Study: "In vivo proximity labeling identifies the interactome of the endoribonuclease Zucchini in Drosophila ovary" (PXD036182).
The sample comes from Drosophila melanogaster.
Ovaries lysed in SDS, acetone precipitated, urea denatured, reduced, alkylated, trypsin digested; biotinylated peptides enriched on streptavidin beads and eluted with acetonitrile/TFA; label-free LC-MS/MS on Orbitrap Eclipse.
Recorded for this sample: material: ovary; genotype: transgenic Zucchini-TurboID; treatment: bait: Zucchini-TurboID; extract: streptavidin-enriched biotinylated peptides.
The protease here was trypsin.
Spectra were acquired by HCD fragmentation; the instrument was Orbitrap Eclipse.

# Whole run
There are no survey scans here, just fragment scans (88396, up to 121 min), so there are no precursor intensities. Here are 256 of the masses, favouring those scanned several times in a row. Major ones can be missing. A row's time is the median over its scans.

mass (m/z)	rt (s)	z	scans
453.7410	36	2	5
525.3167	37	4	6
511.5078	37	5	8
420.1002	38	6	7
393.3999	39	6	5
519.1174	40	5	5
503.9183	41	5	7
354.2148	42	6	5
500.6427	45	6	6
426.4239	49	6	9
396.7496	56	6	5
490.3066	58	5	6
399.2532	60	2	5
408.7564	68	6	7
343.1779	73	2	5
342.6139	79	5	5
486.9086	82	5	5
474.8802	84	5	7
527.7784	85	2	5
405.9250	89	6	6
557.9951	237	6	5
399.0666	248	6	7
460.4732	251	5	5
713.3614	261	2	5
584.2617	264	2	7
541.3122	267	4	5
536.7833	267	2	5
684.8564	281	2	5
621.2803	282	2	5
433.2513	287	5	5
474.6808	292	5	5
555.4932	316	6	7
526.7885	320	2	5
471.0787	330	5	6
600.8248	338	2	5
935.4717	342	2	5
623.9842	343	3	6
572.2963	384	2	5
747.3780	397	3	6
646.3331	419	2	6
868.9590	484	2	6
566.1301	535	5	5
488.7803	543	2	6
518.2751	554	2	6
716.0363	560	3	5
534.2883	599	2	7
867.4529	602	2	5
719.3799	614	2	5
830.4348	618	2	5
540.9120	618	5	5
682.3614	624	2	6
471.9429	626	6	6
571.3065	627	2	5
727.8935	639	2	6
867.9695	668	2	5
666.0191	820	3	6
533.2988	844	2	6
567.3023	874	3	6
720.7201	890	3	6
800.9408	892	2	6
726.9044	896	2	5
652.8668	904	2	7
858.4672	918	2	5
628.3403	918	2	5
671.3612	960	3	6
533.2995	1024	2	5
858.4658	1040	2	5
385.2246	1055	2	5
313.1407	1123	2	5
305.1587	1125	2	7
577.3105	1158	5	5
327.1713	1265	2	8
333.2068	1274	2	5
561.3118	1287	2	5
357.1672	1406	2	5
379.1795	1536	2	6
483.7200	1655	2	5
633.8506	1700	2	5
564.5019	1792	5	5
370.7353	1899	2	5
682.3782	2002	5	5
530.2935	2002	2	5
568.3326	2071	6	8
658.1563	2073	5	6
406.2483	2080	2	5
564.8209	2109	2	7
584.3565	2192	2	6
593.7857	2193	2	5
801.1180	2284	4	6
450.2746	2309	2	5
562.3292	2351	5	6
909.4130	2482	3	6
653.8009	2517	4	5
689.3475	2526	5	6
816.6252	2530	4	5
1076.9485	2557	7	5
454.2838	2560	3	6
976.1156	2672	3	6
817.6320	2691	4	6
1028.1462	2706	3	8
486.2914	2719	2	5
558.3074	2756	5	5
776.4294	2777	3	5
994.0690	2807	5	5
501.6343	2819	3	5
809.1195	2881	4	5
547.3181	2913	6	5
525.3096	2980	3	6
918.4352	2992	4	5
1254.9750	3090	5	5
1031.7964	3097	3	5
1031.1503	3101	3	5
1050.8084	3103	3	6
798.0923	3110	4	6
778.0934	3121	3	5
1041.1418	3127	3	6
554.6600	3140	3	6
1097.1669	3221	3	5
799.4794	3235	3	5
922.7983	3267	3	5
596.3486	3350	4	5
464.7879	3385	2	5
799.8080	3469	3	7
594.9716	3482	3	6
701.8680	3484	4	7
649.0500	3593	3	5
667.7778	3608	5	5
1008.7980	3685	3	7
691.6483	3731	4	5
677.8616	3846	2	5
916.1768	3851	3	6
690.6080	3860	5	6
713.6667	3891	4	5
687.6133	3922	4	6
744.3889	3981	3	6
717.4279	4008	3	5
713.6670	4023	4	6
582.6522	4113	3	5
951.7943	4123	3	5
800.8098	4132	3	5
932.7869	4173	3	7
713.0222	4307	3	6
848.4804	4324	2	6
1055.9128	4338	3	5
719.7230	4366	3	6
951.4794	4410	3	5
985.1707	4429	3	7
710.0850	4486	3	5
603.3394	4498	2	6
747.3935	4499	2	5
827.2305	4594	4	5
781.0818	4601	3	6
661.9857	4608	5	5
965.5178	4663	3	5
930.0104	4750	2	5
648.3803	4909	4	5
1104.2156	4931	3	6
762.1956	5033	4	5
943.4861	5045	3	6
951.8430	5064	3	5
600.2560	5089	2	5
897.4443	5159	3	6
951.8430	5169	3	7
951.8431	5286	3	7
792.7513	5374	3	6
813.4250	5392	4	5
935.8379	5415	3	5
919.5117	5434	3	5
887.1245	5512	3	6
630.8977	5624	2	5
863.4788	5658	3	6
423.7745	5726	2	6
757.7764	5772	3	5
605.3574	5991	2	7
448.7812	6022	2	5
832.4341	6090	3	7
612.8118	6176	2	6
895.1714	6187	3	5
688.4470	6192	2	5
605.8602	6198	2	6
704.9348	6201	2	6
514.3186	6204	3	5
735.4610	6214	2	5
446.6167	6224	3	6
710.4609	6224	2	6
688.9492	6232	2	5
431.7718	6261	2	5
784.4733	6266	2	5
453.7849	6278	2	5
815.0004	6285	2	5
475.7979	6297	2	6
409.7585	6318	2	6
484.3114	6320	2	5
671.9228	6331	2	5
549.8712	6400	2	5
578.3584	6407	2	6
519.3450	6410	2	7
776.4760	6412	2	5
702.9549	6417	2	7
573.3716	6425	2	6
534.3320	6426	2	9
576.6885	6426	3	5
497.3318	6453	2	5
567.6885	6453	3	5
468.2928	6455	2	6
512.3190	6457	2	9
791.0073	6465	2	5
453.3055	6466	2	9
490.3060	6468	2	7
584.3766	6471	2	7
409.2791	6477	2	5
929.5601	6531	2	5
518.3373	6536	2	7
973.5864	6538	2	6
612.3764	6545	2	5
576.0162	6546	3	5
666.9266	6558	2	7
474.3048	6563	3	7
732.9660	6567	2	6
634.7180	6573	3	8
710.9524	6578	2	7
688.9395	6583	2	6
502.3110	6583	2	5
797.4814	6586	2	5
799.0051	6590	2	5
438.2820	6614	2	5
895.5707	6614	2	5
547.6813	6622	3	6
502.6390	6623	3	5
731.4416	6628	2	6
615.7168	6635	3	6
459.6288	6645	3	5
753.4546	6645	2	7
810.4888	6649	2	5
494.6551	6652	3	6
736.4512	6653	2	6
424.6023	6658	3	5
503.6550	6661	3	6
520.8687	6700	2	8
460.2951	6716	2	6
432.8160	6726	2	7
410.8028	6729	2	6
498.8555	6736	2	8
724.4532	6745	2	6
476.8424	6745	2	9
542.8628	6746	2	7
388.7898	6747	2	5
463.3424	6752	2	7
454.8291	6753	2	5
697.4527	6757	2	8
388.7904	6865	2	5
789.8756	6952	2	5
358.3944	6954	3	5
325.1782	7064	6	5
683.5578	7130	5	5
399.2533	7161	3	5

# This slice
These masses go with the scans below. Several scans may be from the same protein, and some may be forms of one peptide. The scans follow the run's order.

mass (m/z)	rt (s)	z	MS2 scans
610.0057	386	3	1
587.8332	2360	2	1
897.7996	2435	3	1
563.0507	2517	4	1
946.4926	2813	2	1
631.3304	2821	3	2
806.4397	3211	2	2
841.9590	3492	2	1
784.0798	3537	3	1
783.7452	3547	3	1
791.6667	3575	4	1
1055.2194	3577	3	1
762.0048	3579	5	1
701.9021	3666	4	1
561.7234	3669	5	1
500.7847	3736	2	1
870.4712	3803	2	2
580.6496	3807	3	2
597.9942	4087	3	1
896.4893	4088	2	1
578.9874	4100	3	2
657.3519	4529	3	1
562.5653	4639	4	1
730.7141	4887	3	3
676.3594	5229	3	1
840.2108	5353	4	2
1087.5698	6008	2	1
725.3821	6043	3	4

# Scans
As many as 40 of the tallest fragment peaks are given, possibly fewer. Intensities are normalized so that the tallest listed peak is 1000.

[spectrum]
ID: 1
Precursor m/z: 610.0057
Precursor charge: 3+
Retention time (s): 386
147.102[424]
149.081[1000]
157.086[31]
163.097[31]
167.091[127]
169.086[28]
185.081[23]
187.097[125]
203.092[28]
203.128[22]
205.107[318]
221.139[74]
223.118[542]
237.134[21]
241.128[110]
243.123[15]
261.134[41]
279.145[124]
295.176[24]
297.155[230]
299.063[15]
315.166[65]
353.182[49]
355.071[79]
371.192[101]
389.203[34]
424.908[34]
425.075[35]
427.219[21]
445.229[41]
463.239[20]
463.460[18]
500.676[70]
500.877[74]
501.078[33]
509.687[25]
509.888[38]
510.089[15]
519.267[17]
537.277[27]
Ranking: unknown

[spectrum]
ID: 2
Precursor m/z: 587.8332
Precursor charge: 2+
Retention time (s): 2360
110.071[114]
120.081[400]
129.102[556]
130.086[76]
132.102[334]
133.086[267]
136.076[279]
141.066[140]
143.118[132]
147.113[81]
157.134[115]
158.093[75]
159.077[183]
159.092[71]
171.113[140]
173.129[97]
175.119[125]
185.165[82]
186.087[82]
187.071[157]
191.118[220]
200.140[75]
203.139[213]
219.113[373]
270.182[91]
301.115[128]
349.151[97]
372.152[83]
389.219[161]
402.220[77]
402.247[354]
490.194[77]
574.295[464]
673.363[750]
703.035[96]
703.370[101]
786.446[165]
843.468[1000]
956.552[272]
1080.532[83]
Ranking: {"FAIGIVGDAGVR": "99%"}
Fragment matches:
ion	m/z
y9	843.468
y7	673.363
y6	574.295
immonium F	120.081
b2	219.113
y4	402.247
y10	956.552
a2	191.118
int(DA-CO)	159.077
y8	786.446
b4	389.219
int(DA)	187.071
int(IG)	171.113
int(IG-CO)	143.118
int(GDAG)	301.115
y1	175.119
int(GIV)	270.182
y1-NH3	158.093

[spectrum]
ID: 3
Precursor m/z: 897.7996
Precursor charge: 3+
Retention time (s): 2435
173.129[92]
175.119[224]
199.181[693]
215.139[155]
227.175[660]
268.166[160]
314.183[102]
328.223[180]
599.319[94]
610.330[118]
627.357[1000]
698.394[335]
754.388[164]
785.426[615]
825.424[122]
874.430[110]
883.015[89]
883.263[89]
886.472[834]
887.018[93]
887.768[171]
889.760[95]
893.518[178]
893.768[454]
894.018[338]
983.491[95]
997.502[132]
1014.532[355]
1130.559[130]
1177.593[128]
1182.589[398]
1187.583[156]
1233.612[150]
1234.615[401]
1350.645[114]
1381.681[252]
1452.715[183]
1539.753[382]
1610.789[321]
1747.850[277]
Ranking: {"LLTPGLYSVHASAFGYQTSAPQQVR": "99%"}
Fragment matches:
ion	m/z
y5	627.357
y8	886.472
a2	199.181
b2	227.175
y7	785.426
y11	1234.615
y22++	1182.589
y14	1539.753
y9	1014.532
y6	698.394
y15	1610.789
y16	1747.850
y12	1381.681
y1	175.119
y13	1452.715
b3	328.223
int(PGL)	268.166
int(LT)	215.139
b19++	997.502
y10	1177.593
y5-NH3	610.330
y16++	874.430
y5++	314.183

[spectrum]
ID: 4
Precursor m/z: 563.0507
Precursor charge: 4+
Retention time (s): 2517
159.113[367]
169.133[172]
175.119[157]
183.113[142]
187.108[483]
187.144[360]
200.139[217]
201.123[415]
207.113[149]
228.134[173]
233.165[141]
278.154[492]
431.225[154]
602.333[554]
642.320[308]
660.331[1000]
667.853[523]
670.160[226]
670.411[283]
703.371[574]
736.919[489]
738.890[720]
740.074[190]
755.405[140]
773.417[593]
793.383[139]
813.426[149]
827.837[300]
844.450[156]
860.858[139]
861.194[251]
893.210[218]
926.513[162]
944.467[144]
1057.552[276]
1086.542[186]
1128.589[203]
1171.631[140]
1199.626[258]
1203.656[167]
Ranking: {"GTAKSGTGIAAMAVM[Oxidation]RPELIMK": "85%"}
Fragment matches:
ion	m/z
b8	660.331
y13++	738.890
b9	773.417
y12++	703.371
y10++	602.333
y11++	667.853
y2	278.154
b8-H2O	642.320
int(AK)	200.139
y10	1203.656
b10	844.450
b9-H2O	755.405

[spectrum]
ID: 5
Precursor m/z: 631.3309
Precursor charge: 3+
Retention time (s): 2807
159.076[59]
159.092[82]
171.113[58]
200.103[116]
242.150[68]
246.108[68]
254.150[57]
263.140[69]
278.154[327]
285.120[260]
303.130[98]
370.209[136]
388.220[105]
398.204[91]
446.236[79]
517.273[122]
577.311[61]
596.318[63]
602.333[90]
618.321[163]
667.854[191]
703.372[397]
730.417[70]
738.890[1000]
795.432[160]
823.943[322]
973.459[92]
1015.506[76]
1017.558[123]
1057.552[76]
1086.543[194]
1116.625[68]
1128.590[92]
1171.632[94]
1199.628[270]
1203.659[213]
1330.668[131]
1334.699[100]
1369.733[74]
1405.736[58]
Ranking: {"SGTGIAAMSVMRPELIMK": "90%"}
Fragment matches:
ion	m/z
y13++	738.890
y12++	703.372
y2	278.154
y15++	823.943
b4-H2O	285.120
y10	1203.659
y11++	667.854
y14++	795.432
y8	1017.558
y11	1334.699
b4	303.130
b5-H2O	398.204
y10++	602.333
y6	730.417
y9	1116.625
b3	246.108
int(GIA)	242.150
int(GT)	159.076
y12	1405.736
int(GI)	171.113

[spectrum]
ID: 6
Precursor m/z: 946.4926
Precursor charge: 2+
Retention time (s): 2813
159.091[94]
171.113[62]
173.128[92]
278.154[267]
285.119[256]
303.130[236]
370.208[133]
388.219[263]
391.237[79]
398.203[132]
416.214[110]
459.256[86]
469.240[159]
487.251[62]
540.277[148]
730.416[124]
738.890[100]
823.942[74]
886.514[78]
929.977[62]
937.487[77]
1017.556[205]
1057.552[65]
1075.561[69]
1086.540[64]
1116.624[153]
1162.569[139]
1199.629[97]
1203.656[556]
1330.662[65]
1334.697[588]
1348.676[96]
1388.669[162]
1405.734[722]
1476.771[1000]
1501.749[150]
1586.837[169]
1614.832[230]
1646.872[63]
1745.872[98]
The same neutral mass as scan 5, in a different charge state and at about the same time. The peaks in common include that scan's y6, y8, y9, y10, y11, y12, y13++ and y15++.
Ranking: {"SGTGIAAMSVMRPELIMK": "90%"}
Fragment matches:
ion	m/z
y13	1476.771
y12	1405.734
y11	1334.697
y10	1203.656
y2	278.154
a5	388.219
b4-H2O	285.119
b4	303.130
b16	1614.832
y8	1017.556
a16	1586.837
b14	1388.669
b6-H2O	469.240
y9	1116.624
b15	1501.749
b7-H2O	540.277
b12	1162.569
b5-H2O	398.203
y6	730.416
b5	416.214
y13++	738.890
b17	1745.872
a6	459.256
y3	391.237
y7	886.514
precursor-H2O++	937.487
y15++	823.942
y15	1646.872
int(GI)	171.113
b6	487.251

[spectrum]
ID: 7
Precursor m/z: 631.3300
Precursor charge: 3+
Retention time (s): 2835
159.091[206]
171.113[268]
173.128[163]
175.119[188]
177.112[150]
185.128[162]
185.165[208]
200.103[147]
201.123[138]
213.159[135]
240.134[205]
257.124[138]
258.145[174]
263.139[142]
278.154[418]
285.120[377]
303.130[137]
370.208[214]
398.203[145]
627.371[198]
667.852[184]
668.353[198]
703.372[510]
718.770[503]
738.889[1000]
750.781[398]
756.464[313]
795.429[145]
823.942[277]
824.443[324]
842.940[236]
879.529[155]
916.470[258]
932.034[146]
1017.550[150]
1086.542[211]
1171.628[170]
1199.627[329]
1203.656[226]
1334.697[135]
The same neutral mass as scan 6, at another charge and at about the same time. Shared peaks include that scan's b4, y2, y8, y10, y11, y13++ and y15++.
Ranking: {"SGTGIAAMSVMRPELIMK": "90%"}
Fragment matches:
ion	m/z
y13++	738.889
y12++	703.372
y2	278.154
b4-H2O	285.120
y15++ isotope	824.443
y15++	823.942
y10	1203.656
y11++ isotope	668.353
y11++	667.852
y8	1017.550
y14++	795.429
b5-H2O	398.203
b4	303.130
y11	1334.697

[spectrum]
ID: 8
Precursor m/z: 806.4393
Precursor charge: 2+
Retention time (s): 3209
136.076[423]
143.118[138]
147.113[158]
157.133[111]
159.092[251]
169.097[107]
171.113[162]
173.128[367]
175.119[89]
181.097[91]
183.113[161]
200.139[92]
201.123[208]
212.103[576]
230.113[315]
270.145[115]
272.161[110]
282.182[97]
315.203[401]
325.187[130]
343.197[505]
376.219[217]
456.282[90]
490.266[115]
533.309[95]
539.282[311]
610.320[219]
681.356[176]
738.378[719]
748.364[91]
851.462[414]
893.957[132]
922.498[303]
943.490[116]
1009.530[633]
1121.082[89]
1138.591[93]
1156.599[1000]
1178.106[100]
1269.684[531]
Ranking: {"ASAIIFSALGAAYGTAK": "99%"}
Fragment matches:
ion	m/z
y12	1156.599
y8	738.378
y11	1009.530
b3-H2O	212.103
y13	1269.684
b4	343.197
immonium Y	136.076
y9	851.462
a4	315.203
b3	230.113
y5	539.282
y10	922.498
y6	610.320
y4	376.219
y2-NH3	201.123
y7	681.356
int(LG)	171.113
y1	147.113
int(LG-CO)	143.118
b4-H2O	325.187
int(SAI)	272.161
y12-H2O	1138.591
y2-H2O	200.139
b5	456.282

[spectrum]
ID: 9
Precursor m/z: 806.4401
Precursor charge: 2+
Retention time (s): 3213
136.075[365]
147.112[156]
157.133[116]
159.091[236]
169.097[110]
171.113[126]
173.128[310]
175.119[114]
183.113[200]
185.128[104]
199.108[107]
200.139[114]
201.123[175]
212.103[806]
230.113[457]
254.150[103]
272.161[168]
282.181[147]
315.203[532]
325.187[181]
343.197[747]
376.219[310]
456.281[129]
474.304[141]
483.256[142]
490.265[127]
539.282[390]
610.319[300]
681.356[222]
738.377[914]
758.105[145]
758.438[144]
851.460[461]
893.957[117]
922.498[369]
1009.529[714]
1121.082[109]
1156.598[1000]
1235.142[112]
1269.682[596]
The same precursor as scan 8 and at about the same time. The peaks in common include scan 8's y6, y7, y8, y9, y10, y11, y12 and y13.
Ranking: {"ASAIIFSALGAAYGTAK": "99%"}
Fragment matches:
ion	m/z
y12	1156.598
y8	738.377
b3-H2O	212.103
b4	343.197
y11	1009.529
y13	1269.682
a4	315.203
y9	851.460
b3	230.113
y5	539.282
y10	922.498
immonium Y	136.075
y4	376.219
y6	610.319
y7	681.356
b4-H2O	325.187
y2-NH3	201.123
int(SAI)	272.161
y1	147.112
b5	456.281
int(LG)	171.113
int(AI-CO)	157.133
y2-H2O	200.139
int(AI)	185.128
int(SAI-H2O)	254.150

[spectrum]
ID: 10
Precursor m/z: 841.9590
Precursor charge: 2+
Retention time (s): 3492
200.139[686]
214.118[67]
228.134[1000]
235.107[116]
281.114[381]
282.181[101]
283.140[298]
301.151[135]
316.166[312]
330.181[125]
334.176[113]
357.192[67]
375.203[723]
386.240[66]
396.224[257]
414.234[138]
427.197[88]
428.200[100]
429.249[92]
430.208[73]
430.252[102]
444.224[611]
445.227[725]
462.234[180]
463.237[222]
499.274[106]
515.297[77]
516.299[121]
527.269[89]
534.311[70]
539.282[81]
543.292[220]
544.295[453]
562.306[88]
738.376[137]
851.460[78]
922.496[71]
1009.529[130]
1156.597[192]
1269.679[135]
Relative to scan 9, the neutral mass is about 71.04 Da heavier. Recurring here: scan 9's y5, y8, y9, y10, y11, y12 and y13. Shifted by that mass: that scan's b3 to 301.151 (b4 here), b4 to 414.234 (b5 here).
Ranking: {"AASAIIFSALGAAYGTAK": "90%"}
Fragment matches:
ion	m/z
y2-H2O	200.139
b4-H2O	283.140
b5-H2O	396.224
y12	1156.597
b5	414.234
y8	738.376
b4	301.151
y13	1269.679
y11	1009.529
y5	539.282
y9	851.460
y10	922.496
a5	386.240

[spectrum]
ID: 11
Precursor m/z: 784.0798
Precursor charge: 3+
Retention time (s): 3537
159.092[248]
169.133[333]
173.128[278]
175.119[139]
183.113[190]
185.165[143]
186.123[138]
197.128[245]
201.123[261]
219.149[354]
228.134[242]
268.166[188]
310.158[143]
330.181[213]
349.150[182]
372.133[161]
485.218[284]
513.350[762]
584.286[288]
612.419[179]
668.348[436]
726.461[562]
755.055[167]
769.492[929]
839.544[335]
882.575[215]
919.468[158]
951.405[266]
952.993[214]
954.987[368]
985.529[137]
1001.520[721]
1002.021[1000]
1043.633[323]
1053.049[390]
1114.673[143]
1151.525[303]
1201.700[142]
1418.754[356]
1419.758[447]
Ranking: {"LSFPGGC[Carbamidomethyl]LVGC[Carbamidomethyl]SAGFLNVPRIK with an M+1 precursor": "99%"}
Fragment matches:
ion	m/z
y19++ isotope	1002.021
y4	513.350
y19++	1001.520
y6	726.461
y13 isotope	1419.758
y13	1418.754
y7	839.544
y9	1043.633
int(PGGC[Carbamidomethyl]LV)	584.286
int(PGGC[Carbamidomethyl]L)	485.218
a2	173.128
b2	201.123
y18++	952.993
b3-H2O	330.181
b2-H2O	183.113
y5	612.419
int(PGGC[Carbamidomethyl])	372.133
y10	1114.673
y11	1201.700

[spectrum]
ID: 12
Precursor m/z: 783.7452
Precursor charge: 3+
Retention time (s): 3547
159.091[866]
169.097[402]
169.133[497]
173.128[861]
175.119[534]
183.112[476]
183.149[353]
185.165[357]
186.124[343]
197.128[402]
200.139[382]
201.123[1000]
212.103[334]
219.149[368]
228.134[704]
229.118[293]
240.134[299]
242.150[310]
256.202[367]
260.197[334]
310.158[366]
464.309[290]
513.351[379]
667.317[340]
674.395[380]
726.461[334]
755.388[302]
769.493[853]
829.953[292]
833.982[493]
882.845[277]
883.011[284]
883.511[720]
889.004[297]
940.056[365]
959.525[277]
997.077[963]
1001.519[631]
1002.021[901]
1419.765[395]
Ranking: {"LSFPGGC[Carbamidomethyl]LVGC[Carbamidomethyl]SAGFLNVPRIK": "60%"}
Fragment matches:
ion	m/z
b2	201.123
y19++ isotope	1002.021
a2	173.128
y19++	1001.519
b2-H2O	183.112
y3-NH3++	200.139
y4	513.351
y6	726.461
int(PGG)	212.103
y2	260.197

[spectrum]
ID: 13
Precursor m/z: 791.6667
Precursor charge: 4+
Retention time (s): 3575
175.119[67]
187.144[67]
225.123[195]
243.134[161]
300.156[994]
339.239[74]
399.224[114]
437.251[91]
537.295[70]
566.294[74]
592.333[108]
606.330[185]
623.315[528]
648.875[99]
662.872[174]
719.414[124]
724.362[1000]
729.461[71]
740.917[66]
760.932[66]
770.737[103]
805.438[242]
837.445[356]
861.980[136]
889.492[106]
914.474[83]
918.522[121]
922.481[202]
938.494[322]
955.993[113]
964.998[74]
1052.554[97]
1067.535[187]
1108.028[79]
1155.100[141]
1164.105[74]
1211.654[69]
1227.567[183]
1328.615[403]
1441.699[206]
Ranking: {"[Acetyl]-SIGVPIKVLHEAEGHIITC[Carbamidomethyl]ETITGEVYR": "99%"}
Fragment matches:
ion	m/z
y6	724.362
b3	300.156
y5	623.315
y11	1328.615
y7	837.445
y8	938.494
b15++	805.438
y12	1441.699
y24+++	922.481
b2-H2O	225.123
y9	1067.535
y10	1227.567
b2	243.134
b21-H2O++	1155.100
b16++	861.980
b17++	918.522
b4	399.224
y3	437.251
y19++	1108.028
int(PIK)	339.239
y4	566.294
b21++	1164.105
b15+++	537.295
b22-H2O++	1211.654
y1	175.119

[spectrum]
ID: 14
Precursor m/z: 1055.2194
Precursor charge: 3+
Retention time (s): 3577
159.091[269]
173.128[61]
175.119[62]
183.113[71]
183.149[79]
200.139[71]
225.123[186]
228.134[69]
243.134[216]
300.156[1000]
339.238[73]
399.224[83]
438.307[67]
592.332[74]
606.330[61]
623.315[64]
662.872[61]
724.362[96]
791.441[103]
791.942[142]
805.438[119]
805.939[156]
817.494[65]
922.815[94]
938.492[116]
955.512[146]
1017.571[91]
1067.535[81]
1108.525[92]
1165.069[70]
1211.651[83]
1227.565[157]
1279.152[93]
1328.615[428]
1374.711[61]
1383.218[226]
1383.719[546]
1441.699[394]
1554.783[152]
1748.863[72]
Same neutral mass as scan 13, at another charge and at about the same time. The peaks in common include that scan's y1, y5, y6, y8, y9, y10, y11 and y12.
Ranking: {"[Acetyl]-SIGVPIKVLHEAEGHIITC[Carbamidomethyl]ETITGEVYR": "90%"}
Fragment matches:
ion	m/z
b3	300.156
y24++ isotope	1383.719
y11	1328.615
y12	1441.699
y24++	1383.218
b2	243.134
b2-H2O	225.123
y10	1227.565
b15++ isotope	805.939
y13	1554.783
b15++	805.438
y8	938.492
y6	724.362
b22-H2O++	1211.651
b4	399.224
y9	1067.535
int(PIK)	339.238
y15	1748.863
int(VPIK)	438.307
y5	623.315
y1	175.119
y24-NH3++	1374.711

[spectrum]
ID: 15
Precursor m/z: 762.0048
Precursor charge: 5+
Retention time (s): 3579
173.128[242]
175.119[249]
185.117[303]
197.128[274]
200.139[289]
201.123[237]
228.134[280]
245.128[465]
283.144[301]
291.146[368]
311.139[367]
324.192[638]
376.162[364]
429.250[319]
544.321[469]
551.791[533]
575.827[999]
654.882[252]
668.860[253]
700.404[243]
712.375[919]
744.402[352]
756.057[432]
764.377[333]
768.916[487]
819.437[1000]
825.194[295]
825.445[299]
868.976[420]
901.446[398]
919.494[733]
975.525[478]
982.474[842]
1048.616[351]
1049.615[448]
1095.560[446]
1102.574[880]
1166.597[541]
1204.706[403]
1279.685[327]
Ranking: {"[Gln->pyro-Glu]-QLVADPDSLKGFKEVNMLTVTLSADHRVVDGAVAAR": "90%"}
Fragment matches:
ion	m/z
y16++	819.437
y11++	575.827
y14++	712.375
y18++	919.494
b3	324.192
y15++	768.916
y6	544.321
y17++	868.976
y9++	429.250
int(GAV)	228.134
a2	197.128
y13++	668.860
y1	175.119

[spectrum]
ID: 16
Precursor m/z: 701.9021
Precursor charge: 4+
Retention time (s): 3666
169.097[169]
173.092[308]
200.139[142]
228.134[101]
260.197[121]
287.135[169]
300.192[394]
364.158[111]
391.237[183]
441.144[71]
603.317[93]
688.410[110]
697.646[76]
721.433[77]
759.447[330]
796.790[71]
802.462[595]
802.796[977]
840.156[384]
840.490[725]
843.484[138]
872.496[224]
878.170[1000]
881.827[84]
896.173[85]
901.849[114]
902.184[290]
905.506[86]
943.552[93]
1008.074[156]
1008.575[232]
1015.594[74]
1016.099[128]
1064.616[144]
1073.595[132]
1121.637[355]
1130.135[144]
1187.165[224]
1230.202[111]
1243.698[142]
Ranking: {"TANLENVYIRGSKIRFLILPDMLK": "90%"}
Fragment matches:
ion	m/z
y22+++	878.170
y20+++ isotope	802.796
y21+++ isotope	840.490
y20+++	802.462
y21+++	840.156
y19+++	759.447
b2	173.092
y23+++ isotope	902.184
y3	391.237
b3	287.135
int(NL-CO)	200.139
y2	260.197
y23+++	901.849
y17+++	688.410
int(NL)	228.134
y5	603.317
y18+++	721.433
precursor-NH3++++	697.646

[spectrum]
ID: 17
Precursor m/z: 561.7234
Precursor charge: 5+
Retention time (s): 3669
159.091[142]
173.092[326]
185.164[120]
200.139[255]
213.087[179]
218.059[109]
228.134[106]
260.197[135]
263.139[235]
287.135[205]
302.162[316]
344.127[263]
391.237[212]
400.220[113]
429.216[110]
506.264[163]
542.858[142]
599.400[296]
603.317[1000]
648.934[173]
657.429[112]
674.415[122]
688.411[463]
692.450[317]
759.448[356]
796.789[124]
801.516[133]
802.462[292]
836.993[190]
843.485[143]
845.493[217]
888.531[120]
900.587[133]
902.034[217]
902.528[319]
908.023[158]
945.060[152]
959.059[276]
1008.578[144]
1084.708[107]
The same neutral mass as scan 16, at another charge and at about the same time. Shared peaks include that scan's b2, b3, y2, y3, y5, y17+++, y19+++ and y20+++.
Ranking: {"TANLENVYIRGSKIRFLILPDMLK": "90%"}
Fragment matches:
ion	m/z
y5	603.317
y17+++	688.411
y19+++	759.448
b2	173.092
y5++	302.162
y20+++	802.462
int(PDM)	344.127
int(NL-CO)	200.139
int(VY)	263.139
y3	391.237
b3	287.135
int(PD)	213.087
y4	506.264
y2	260.197
b4	400.220
int(NL)	228.134

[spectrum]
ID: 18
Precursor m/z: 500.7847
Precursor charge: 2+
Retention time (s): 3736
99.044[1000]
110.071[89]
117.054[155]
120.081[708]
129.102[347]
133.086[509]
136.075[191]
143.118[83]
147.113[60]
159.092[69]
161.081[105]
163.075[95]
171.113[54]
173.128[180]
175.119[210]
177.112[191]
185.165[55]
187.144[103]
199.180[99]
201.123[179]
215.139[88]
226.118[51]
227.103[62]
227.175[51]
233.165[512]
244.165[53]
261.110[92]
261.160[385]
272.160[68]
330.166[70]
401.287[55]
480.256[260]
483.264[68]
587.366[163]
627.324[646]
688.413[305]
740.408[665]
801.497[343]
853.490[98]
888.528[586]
Ranking: {"FLIFGTFR": "95%"}
Fragment matches:
ion	m/z
immonium F	120.081
y6	740.408
y5	627.324
a2	233.165
b2	261.160
y4	480.256
y1	175.119
y7	853.490
Likely interfering peptide: ISLTWLIR (2+), giving b2 201.123, y3 401.287, y4 587.366, y5 688.413, y6 801.497, y7 888.528

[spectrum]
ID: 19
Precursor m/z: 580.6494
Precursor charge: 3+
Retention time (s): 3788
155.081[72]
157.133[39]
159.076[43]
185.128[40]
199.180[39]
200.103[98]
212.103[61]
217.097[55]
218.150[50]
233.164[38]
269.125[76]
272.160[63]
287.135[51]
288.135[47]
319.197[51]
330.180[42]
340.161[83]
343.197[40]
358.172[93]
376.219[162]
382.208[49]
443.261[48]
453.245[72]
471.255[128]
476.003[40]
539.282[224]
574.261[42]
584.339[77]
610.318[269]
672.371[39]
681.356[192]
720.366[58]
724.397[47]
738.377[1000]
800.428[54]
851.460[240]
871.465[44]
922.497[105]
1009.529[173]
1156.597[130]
Compared with scan 10, this peptide measures about 57.02 Da heavier. Recurring here: scan 10's y5, y8, y9, y10, y11 and y12. Shifted by that mass: scan 10's b4 to 358.172 (b5 here), b5 to 471.255 (b6 here).
Ranking: {"GAASAIIFSALGAAYGTAK": "99%"}
Fragment matches:
ion	m/z
y8	738.377
y6	610.318
y9	851.460
y5	539.282
y7	681.356
y11	1009.529
y4	376.219
y12	1156.597
b6	471.255
y10	922.497
b3	200.103
b5	358.172
b5-H2O	340.161
b7	584.339
b4-H2O	269.125
b6-H2O	453.245
int(SAI)	272.160
y8-H2O	720.366
b9-H2O	800.428
y3	319.197
b4	287.135
y2	218.150
a6	443.261
b10-H2O	871.465
int(AS)	159.076
int(ASAI)	343.197
int(AI)	185.128
int(AI-CO)	157.133

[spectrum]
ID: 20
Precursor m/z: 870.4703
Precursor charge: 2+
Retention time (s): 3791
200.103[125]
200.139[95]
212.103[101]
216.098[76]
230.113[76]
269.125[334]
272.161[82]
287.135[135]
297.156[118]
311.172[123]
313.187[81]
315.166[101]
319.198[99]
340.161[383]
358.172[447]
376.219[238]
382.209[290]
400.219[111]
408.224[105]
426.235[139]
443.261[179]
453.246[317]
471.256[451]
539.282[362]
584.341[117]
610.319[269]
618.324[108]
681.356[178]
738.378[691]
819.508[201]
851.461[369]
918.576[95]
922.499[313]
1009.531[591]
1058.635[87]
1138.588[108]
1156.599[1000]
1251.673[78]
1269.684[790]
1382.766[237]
Same neutral mass as scan 19, in a different charge state and at about the same time. Recurring here: scan 19's y5, y6, y7, y8, y9, y10, y11 and y12.
Ranking: {"GAASAIIFSALGAAYGTAK": "99%"}
Fragment matches:
ion	m/z
y12	1156.599
y13	1269.684
y8	738.378
y11	1009.531
b6	471.256
b5	358.172
b5-H2O	340.161
y9	851.461
y5	539.282
b4-H2O	269.125
b6-H2O	453.246
y10	922.499
y6	610.319
y4	376.219
y14	1382.766
a6	443.261
y7	681.356
y9++	426.235
b4	287.135
b3	200.103
b7	584.341
y12-H2O	1138.588
int(AAS-H2O)	212.103
y3	319.198
y2-H2O	200.139
int(SAI)	272.161
int(ALGA)	313.187
y13-H2O	1251.673
int(AAS)	230.113

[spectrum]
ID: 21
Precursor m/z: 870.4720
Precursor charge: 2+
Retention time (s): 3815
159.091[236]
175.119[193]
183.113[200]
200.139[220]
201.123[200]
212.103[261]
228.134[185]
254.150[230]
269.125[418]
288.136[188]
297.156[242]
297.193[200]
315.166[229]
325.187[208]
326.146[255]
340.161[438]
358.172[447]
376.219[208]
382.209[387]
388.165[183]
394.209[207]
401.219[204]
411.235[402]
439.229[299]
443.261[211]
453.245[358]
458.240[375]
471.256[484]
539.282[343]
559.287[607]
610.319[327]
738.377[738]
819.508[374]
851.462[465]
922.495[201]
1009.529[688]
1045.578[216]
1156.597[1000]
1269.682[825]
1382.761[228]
Same neutral mass as scan 19, at another charge and at about the same time. Shared peaks include scan 19's y4, y5, y6, y8, y9, y10, y11 and y12.
Ranking: {"GAASAIIFSALGAAYGTAK": "99%"}
Fragment matches:
ion	m/z
y12	1156.597
y13	1269.682
y8	738.377
y11	1009.529
b6	471.256
y9	851.462
b5	358.172
b5-H2O	340.161
b4-H2O	269.125
b6-H2O	453.245
y5	539.282
y6	610.319
y14	1382.761
y2-H2O	200.139
a6	443.261
y4	376.219
y10	922.495
y2-NH3	201.123

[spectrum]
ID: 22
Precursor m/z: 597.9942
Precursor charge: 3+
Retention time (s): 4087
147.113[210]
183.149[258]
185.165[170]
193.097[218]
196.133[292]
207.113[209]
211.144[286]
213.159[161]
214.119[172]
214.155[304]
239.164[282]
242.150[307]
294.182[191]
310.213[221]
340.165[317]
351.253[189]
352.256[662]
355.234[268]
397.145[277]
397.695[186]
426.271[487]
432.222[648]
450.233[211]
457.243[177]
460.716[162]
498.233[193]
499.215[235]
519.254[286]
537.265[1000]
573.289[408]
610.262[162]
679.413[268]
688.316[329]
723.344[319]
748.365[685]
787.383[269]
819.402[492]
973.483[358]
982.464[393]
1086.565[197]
Ranking: {"[Carbamidomethyl]-ALLALTGIYAGAYYFK": "70%"}
Fragment matches:
ion	m/z
y6	748.365
y7	819.402
b4	426.271
y8	982.464
b2	242.150
a2	214.155
b3	355.234
b7-H2O	679.413
y1	147.113
y2	294.182
y3	457.243

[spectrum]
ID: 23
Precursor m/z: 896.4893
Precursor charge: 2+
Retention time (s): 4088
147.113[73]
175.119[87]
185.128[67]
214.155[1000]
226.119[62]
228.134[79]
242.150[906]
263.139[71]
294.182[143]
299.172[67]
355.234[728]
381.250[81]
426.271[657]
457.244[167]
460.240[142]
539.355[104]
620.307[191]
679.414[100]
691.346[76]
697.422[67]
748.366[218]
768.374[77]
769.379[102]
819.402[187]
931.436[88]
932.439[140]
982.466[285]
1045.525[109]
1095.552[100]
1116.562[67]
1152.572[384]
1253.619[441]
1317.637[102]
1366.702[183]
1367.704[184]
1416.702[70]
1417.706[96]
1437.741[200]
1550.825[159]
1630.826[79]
Ranking: {"[Carbamidomethyl]-ALLALTGIYAGAYYFK": "75%"}
Fragment matches:
ion	m/z
a2	214.155
b2	242.150
b3	355.234
b4	426.271
y11	1253.619
y10	1152.572
y8	982.466
y6	748.366
y13	1437.741
y4	620.307
y7	819.402
y12 isotope	1367.704
y12	1366.702
y3	457.244
y14	1550.825
y2	294.182
b5	539.355
b7-H2O	679.414
y9	1095.552
y5	691.346
y1	147.113
int(LA)	185.128
b7	697.422

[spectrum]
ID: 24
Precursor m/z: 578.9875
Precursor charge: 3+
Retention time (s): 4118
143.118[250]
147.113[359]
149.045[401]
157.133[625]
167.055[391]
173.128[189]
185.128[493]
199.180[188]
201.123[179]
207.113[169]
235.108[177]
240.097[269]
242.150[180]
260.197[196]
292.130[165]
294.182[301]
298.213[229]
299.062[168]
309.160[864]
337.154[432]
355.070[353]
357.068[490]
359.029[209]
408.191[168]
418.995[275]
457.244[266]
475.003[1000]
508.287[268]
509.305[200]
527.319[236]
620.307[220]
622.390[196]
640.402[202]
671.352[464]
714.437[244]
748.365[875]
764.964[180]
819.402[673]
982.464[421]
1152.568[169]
Ranking: {"ALLALTGIYAGAYYFK": "99%"}
Fragment matches:
ion	m/z
y6	748.365
y7	819.402
a2	157.133
b2	185.128
y8	982.464
y1	147.113
y2	294.182
y3	457.244
b3	298.213
y4	620.307
b7	640.402
b7-H2O	622.390
y10	1152.568
int(YAG)	292.130

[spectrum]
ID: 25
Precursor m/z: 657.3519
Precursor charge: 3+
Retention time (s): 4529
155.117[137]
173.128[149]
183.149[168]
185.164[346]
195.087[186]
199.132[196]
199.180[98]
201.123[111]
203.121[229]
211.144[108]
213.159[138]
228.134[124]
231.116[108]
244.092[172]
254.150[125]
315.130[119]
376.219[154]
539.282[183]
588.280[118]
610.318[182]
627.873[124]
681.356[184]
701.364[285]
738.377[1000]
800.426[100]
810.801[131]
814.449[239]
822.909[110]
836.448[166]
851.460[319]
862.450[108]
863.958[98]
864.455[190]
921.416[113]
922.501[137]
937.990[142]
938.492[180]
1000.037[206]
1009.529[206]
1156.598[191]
Relative to scan 21, this peptide measures about 230.10 Da heavier. Recurring here: that scan's y4, y5, y6, y8, y9, y10, y11 and y12. Shifted by that mass: that scan's b5 to 588.280 (b7 here), b6 to 701.364 (b8 here).
Ranking: {"VMGAASAIIFSALGAAYGTAK": "99%"}
Fragment matches:
ion	m/z
y8	738.377
y9	851.460
b8	701.364
b9	814.449
a2	203.121
y11	1009.529
y12	1156.598
y7	681.356
y5	539.282
y6	610.318
y4	376.219
y10	922.501
b7	588.280
y2-NH3	201.123
b2	231.116

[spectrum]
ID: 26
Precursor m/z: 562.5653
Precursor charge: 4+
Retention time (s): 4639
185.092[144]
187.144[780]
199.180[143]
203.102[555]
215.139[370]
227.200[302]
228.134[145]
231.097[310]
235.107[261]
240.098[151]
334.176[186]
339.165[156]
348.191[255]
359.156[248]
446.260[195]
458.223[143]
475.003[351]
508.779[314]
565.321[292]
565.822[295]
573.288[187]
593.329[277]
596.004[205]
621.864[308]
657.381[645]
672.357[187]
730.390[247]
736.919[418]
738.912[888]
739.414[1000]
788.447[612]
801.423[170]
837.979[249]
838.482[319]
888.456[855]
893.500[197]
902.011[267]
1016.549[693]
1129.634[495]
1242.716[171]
Ranking: {"LTTEQVVYAIIKSAHFGLEK": "99%"}
Fragment matches:
ion	m/z
y13++ isotope	739.414
y13++	738.912
y8	888.456
a2	187.144
y9	1016.549
y12++	657.381
y14++	788.447
int(TT)	203.102
y10	1129.634
b2	215.139
y15++ isotope	838.482
y9++	508.779
int(TE)	231.097
y11++	621.864
y10++ isotope	565.822
y10++	565.321
y5	593.329
y16++	902.011
int(YA)	235.107
int(YAI)	348.191
y15++	837.979
int(TEQ)	359.156
y6	730.390
y16-NH3++	893.500
y4	446.260
b6	672.357
b5	573.288
int(VYA)	334.176
y11	1242.716
y7	801.423
int(QV)	228.134
int(TT-H2O)	185.092
int(TEQV)	458.223

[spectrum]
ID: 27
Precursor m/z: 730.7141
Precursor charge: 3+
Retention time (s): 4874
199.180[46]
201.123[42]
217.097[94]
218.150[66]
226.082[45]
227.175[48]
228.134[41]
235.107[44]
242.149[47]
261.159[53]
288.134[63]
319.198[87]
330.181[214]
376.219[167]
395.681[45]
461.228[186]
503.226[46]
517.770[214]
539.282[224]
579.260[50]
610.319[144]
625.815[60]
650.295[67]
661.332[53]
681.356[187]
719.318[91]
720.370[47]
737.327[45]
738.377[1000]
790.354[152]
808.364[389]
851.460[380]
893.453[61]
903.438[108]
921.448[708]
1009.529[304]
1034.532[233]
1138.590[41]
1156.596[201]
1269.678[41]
Compared with scan 25, this peptide measures about 220.09 Da heavier. Shared peaks include that scan's y4, y5, y6, y7, y8, y9, y11 and y12. Moved by the same mass: that scan's b7 to 808.364 (b9 here), b8 to 921.448 (b10 here), b9 to 1034.532 (b11 here).
Ranking: {"FGVM[Oxidation]GAASAIIFSALGAAYGTAK": "99%"}
Fragment matches:
ion	m/z
y8	738.377
b10	921.448
b9	808.364
y9	851.460
y11	1009.529
b11	1034.532
y5	539.282
y12	1156.596
y7	681.356
y4	376.219
b9-H2O	790.354
y6	610.319
b10-H2O	903.438
int(FS-H2O)	217.097
b8-H2O	719.318
y3	319.198
b7	650.295
y2	218.150
a10	893.453
int(IF)	261.159
b6	579.260
int(II)	227.175
y8-H2O	720.370
int(ALG)	242.149
int(II-CO)	199.180
b8	737.327
int(FS)	235.107
y2-NH3	201.123
y12-H2O	1138.590
y13	1269.678

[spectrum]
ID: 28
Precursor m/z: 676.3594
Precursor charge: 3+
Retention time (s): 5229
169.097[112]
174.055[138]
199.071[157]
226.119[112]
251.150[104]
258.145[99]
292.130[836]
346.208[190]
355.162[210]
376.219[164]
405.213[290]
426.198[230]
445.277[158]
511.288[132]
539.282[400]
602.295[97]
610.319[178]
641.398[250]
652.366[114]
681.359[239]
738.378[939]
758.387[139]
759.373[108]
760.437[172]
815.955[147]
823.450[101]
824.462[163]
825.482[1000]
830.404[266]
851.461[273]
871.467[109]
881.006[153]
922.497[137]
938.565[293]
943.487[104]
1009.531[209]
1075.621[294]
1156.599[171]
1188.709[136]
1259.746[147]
Relative to scan 25, this peptide measures about 57.02 Da heavier. The peaks in common include scan 25's y5, y6, y7, y8, y9, y10, y11 and y12. Shifted by that mass: that scan's b8 to 758.387 (b9 here), b9 to 871.467 (b10 here).
Ranking: {"GVMGAASAIIFSALGAAYGTAK": "90%"}
Fragment matches:
ion	m/z
y8	738.378
int(AYG)	292.130
y5	539.282
y9	851.461
y7	681.359
y11	1009.531
y6	610.319
y12	1156.599
y4	376.219
b9	758.387
y10	922.497
b10	871.467

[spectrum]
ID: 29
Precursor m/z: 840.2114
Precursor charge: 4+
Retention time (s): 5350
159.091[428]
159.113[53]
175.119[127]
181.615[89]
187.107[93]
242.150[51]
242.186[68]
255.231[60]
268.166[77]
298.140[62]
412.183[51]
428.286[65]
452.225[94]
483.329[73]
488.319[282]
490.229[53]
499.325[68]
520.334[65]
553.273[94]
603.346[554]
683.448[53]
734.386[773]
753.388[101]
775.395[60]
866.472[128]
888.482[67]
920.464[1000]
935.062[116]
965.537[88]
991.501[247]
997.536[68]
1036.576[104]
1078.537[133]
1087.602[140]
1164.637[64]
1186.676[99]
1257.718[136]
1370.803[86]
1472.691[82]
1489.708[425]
Ranking: {"VSVNDFIIKAVAIASLKVPEANSAWMDTVIR": "99%"}
Fragment matches:
ion	m/z
y7	920.464
y6	734.386
y5	603.346
immonium W	159.091
y13	1489.708
y4	488.319
y8	991.501
b12	1257.718
y9	1078.537
y1	175.119
b18++	935.062
b11	1186.676
y7-NH3++	452.225
b2	187.107
b13	1370.803
y13-NH3	1472.691
b3-H2O	268.166
int(IK)	242.186
b8	888.482
int(SLKV)	428.286
int(PEA)	298.140
b7	775.395
int(NDFI)	490.229
a2	159.113
int(AVA)	242.150
int(PEAN)	412.183

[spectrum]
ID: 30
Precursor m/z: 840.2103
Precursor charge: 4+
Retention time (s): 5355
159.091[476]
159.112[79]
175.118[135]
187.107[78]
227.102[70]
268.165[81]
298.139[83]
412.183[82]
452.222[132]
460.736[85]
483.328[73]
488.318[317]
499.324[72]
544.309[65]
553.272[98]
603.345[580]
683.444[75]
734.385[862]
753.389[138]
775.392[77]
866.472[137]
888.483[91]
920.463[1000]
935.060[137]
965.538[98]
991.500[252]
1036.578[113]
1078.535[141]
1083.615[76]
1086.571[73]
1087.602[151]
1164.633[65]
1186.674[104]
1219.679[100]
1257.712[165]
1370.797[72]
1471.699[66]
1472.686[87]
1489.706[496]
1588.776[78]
The same precursor as scan 29 and at about the same time. Shared peaks include that scan's y1, y4, y5, y6, y7, y8, y9 and y13.
Ranking: {"VSVNDFIIKAVAIASLKVPEANSAWMDTVIR": "99%"}
Fragment matches:
ion	m/z
y7	920.463
y6	734.385
y5	603.345
y13	1489.706
immonium W	159.091
y4	488.318
y8	991.500
b12	1257.712
b10	1087.602
y9	1078.535
b18++	935.060
y1	175.118
y7-NH3++	452.222
b11	1186.674
b24++	1219.679
b8	888.483
y13-NH3	1472.686
y7++	460.736
int(PEA)	298.139
int(PEAN)	412.183
b3-H2O	268.165
a2	159.112
y14	1588.776
b2	187.107
b7	775.392
b21++	1083.615
y20++	1086.571
b13	1370.797
int(PE)	227.102
y13-H2O	1471.699
b10++	544.309

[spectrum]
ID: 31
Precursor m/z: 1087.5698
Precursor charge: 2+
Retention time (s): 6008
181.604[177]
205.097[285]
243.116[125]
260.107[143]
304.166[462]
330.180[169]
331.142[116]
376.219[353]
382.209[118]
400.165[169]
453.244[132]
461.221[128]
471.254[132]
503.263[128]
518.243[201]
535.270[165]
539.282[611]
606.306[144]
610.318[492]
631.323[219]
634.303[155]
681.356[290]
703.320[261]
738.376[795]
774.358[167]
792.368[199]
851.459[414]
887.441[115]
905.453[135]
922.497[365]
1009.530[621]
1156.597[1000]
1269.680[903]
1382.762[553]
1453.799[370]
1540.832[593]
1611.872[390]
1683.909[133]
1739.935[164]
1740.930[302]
Relative to scan 27, this peptide measures about 16.00 Da lighter. Recurring here: scan 27's y5, y6, y7, y8, y9, y11, y12 and y13. Moved by the same mass: scan 27's b7 to 634.303, b9 to 792.368, b10 to 905.453.
Ranking: {"FGVMGAASAIIFSALGAAYGTAK": "99%"}
Fragment matches:
ion	m/z
y12	1156.597
y13	1269.680
y8	738.376
y11	1009.530
y5	539.282
y16	1540.832
y14	1382.762
y6	610.318
b3	304.166
y9	851.459
y17	1611.872
y15	1453.799
y10	922.497
y4	376.219
y19 isotope	1740.930
y7	681.356
b2	205.097
b8-H2O	703.320
b9	792.368
b9-H2O	774.358
y19	1739.935
b7	634.303
a7	606.306
int(MGA)	260.107
b10	905.453
int(MGAA)	331.142
b10-H2O	887.441

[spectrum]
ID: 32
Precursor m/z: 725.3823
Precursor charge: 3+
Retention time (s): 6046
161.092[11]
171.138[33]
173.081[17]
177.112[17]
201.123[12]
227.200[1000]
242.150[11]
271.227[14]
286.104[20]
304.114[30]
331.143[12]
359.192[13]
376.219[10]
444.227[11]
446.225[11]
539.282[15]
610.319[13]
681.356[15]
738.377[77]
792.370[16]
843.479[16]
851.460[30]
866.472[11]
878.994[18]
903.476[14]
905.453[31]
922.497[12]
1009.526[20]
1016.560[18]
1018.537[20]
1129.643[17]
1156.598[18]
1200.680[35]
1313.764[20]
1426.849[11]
Same neutral mass as scan 31, at another charge. The peaks in common include that scan's y5, y6, y7, y8, y9, y10, y11 and y12.
Ranking: {"FGVMGAASAIIFSALGAAYGTAK": "99%"}
Fragment matches:
ion	m/z
y8	738.377
b10	905.453
y9	851.460
y11	1009.526
b11	1018.537
y12	1156.598
b9	792.370
y7	681.356
y5	539.282
y4-NH3	359.192
y6	610.319
y10	922.497
y2-NH3	201.123
y4	376.219

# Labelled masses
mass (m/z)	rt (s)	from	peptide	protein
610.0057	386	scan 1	unknown	-
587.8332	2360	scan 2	FAIGIVGDAGVR	Vha16-1
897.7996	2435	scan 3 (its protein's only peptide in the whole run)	LLTPGLYSVHASAFGYQTSAPQQVR	svr (rests on one peptide)
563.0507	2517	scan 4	GTAKSGTGIAAMAVM[Oxidation]RPELIMK	a variant or close relative of Vha16-1
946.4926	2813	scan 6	SGTGIAAMSVMRPELIMK	Vha16-1
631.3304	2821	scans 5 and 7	SGTGIAAMSVMRPELIMK	Vha16-1
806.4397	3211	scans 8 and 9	ASAIIFSALGAAYGTAK	Vha16-1
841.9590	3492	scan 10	AASAIIFSALGAAYGTAK	Vha16-1
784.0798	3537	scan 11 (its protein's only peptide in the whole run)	LSFPGGC[Carbamidomethyl]LVGC[Carbamidomethyl]SAGFLNVPRIK with an M+1 precursor	Etf-QO (rests on one peptide)
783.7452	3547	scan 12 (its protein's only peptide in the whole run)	LSFPGGC[Carbamidomethyl]LVGC[Carbamidomethyl]SAGFLNVPRIK (uncertain)	Etf-QO, if the peptide is right (rests on one peptide)
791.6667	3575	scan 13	[Acetyl]-SIGVPIKVLHEAEGHIITC[Carbamidomethyl]ETITGEVYR	SmD3
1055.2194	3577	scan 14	[Acetyl]-SIGVPIKVLHEAEGHIITC[Carbamidomethyl]ETITGEVYR	SmD3
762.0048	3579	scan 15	[Gln->pyro-Glu]-QLVADPDSLKGFKEVNMLTVTLSADHRVVDGAVAAR	Dlat
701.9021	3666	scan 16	TANLENVYIRGSKIRFLILPDMLK	SmD3
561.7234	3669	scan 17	TANLENVYIRGSKIRFLILPDMLK	SmD3
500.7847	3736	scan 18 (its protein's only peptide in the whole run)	FLIFGTFR	lt (rests on one peptide)
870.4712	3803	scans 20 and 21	GAASAIIFSALGAAYGTAK	Vha16-1
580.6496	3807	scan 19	GAASAIIFSALGAAYGTAK	Vha16-1
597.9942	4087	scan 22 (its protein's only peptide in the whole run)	[Carbamidomethyl]-ALLALTGIYAGAYYFK (uncertain)	ND-B17, if the peptide is right (rests on one peptide)
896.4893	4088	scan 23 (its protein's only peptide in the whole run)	[Carbamidomethyl]-ALLALTGIYAGAYYFK (uncertain)	ND-B17, if the peptide is right (rests on one peptide)
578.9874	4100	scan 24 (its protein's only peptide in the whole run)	ALLALTGIYAGAYYFK	ND-B17 (rests on one peptide)
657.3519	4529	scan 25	VMGAASAIIFSALGAAYGTAK	Vha16-1
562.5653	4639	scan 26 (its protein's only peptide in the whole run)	LTTEQVVYAIIKSAHFGLEK	LD23647p (Q9VK59) (rests on one peptide)
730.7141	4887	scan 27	FGVM[Oxidation]GAASAIIFSALGAAYGTAK	Vha16-1
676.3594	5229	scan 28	GVMGAASAIIFSALGAAYGTAK	Vha16-1
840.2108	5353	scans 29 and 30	VSVNDFIIKAVAIASLKVPEANSAWMDTVIR	Dlat
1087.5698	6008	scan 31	FGVMGAASAIIFSALGAAYGTAK	Vha16-1
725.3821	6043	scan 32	FGVMGAASAIIFSALGAAYGTAK	Vha16-1

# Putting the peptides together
- Scans 2, 4, 5, 6, 7, 8, 9, 10, 19, 20, 21, 25, 27, 28, 31 and 32: 9 peptides of V-type proton ATPase 16 kDa proteolipid subunit c (Vha16-1, P23380) or of its close relatives.
- Scans 13, 14, 16 and 17: 2 peptides of Small nuclear ribonucleoprotein Sm D3 (SmD3, O44437). These scans cover residues 2-29 and 55-78 of its 151 residues.
- Scans 15, 29 and 30: 2 peptides of dihydrolipoyllysine-residue acetyltransferase (Dlat, Q9VM14). These scans cover residues 338-368 and 460-495 of its 512 residues.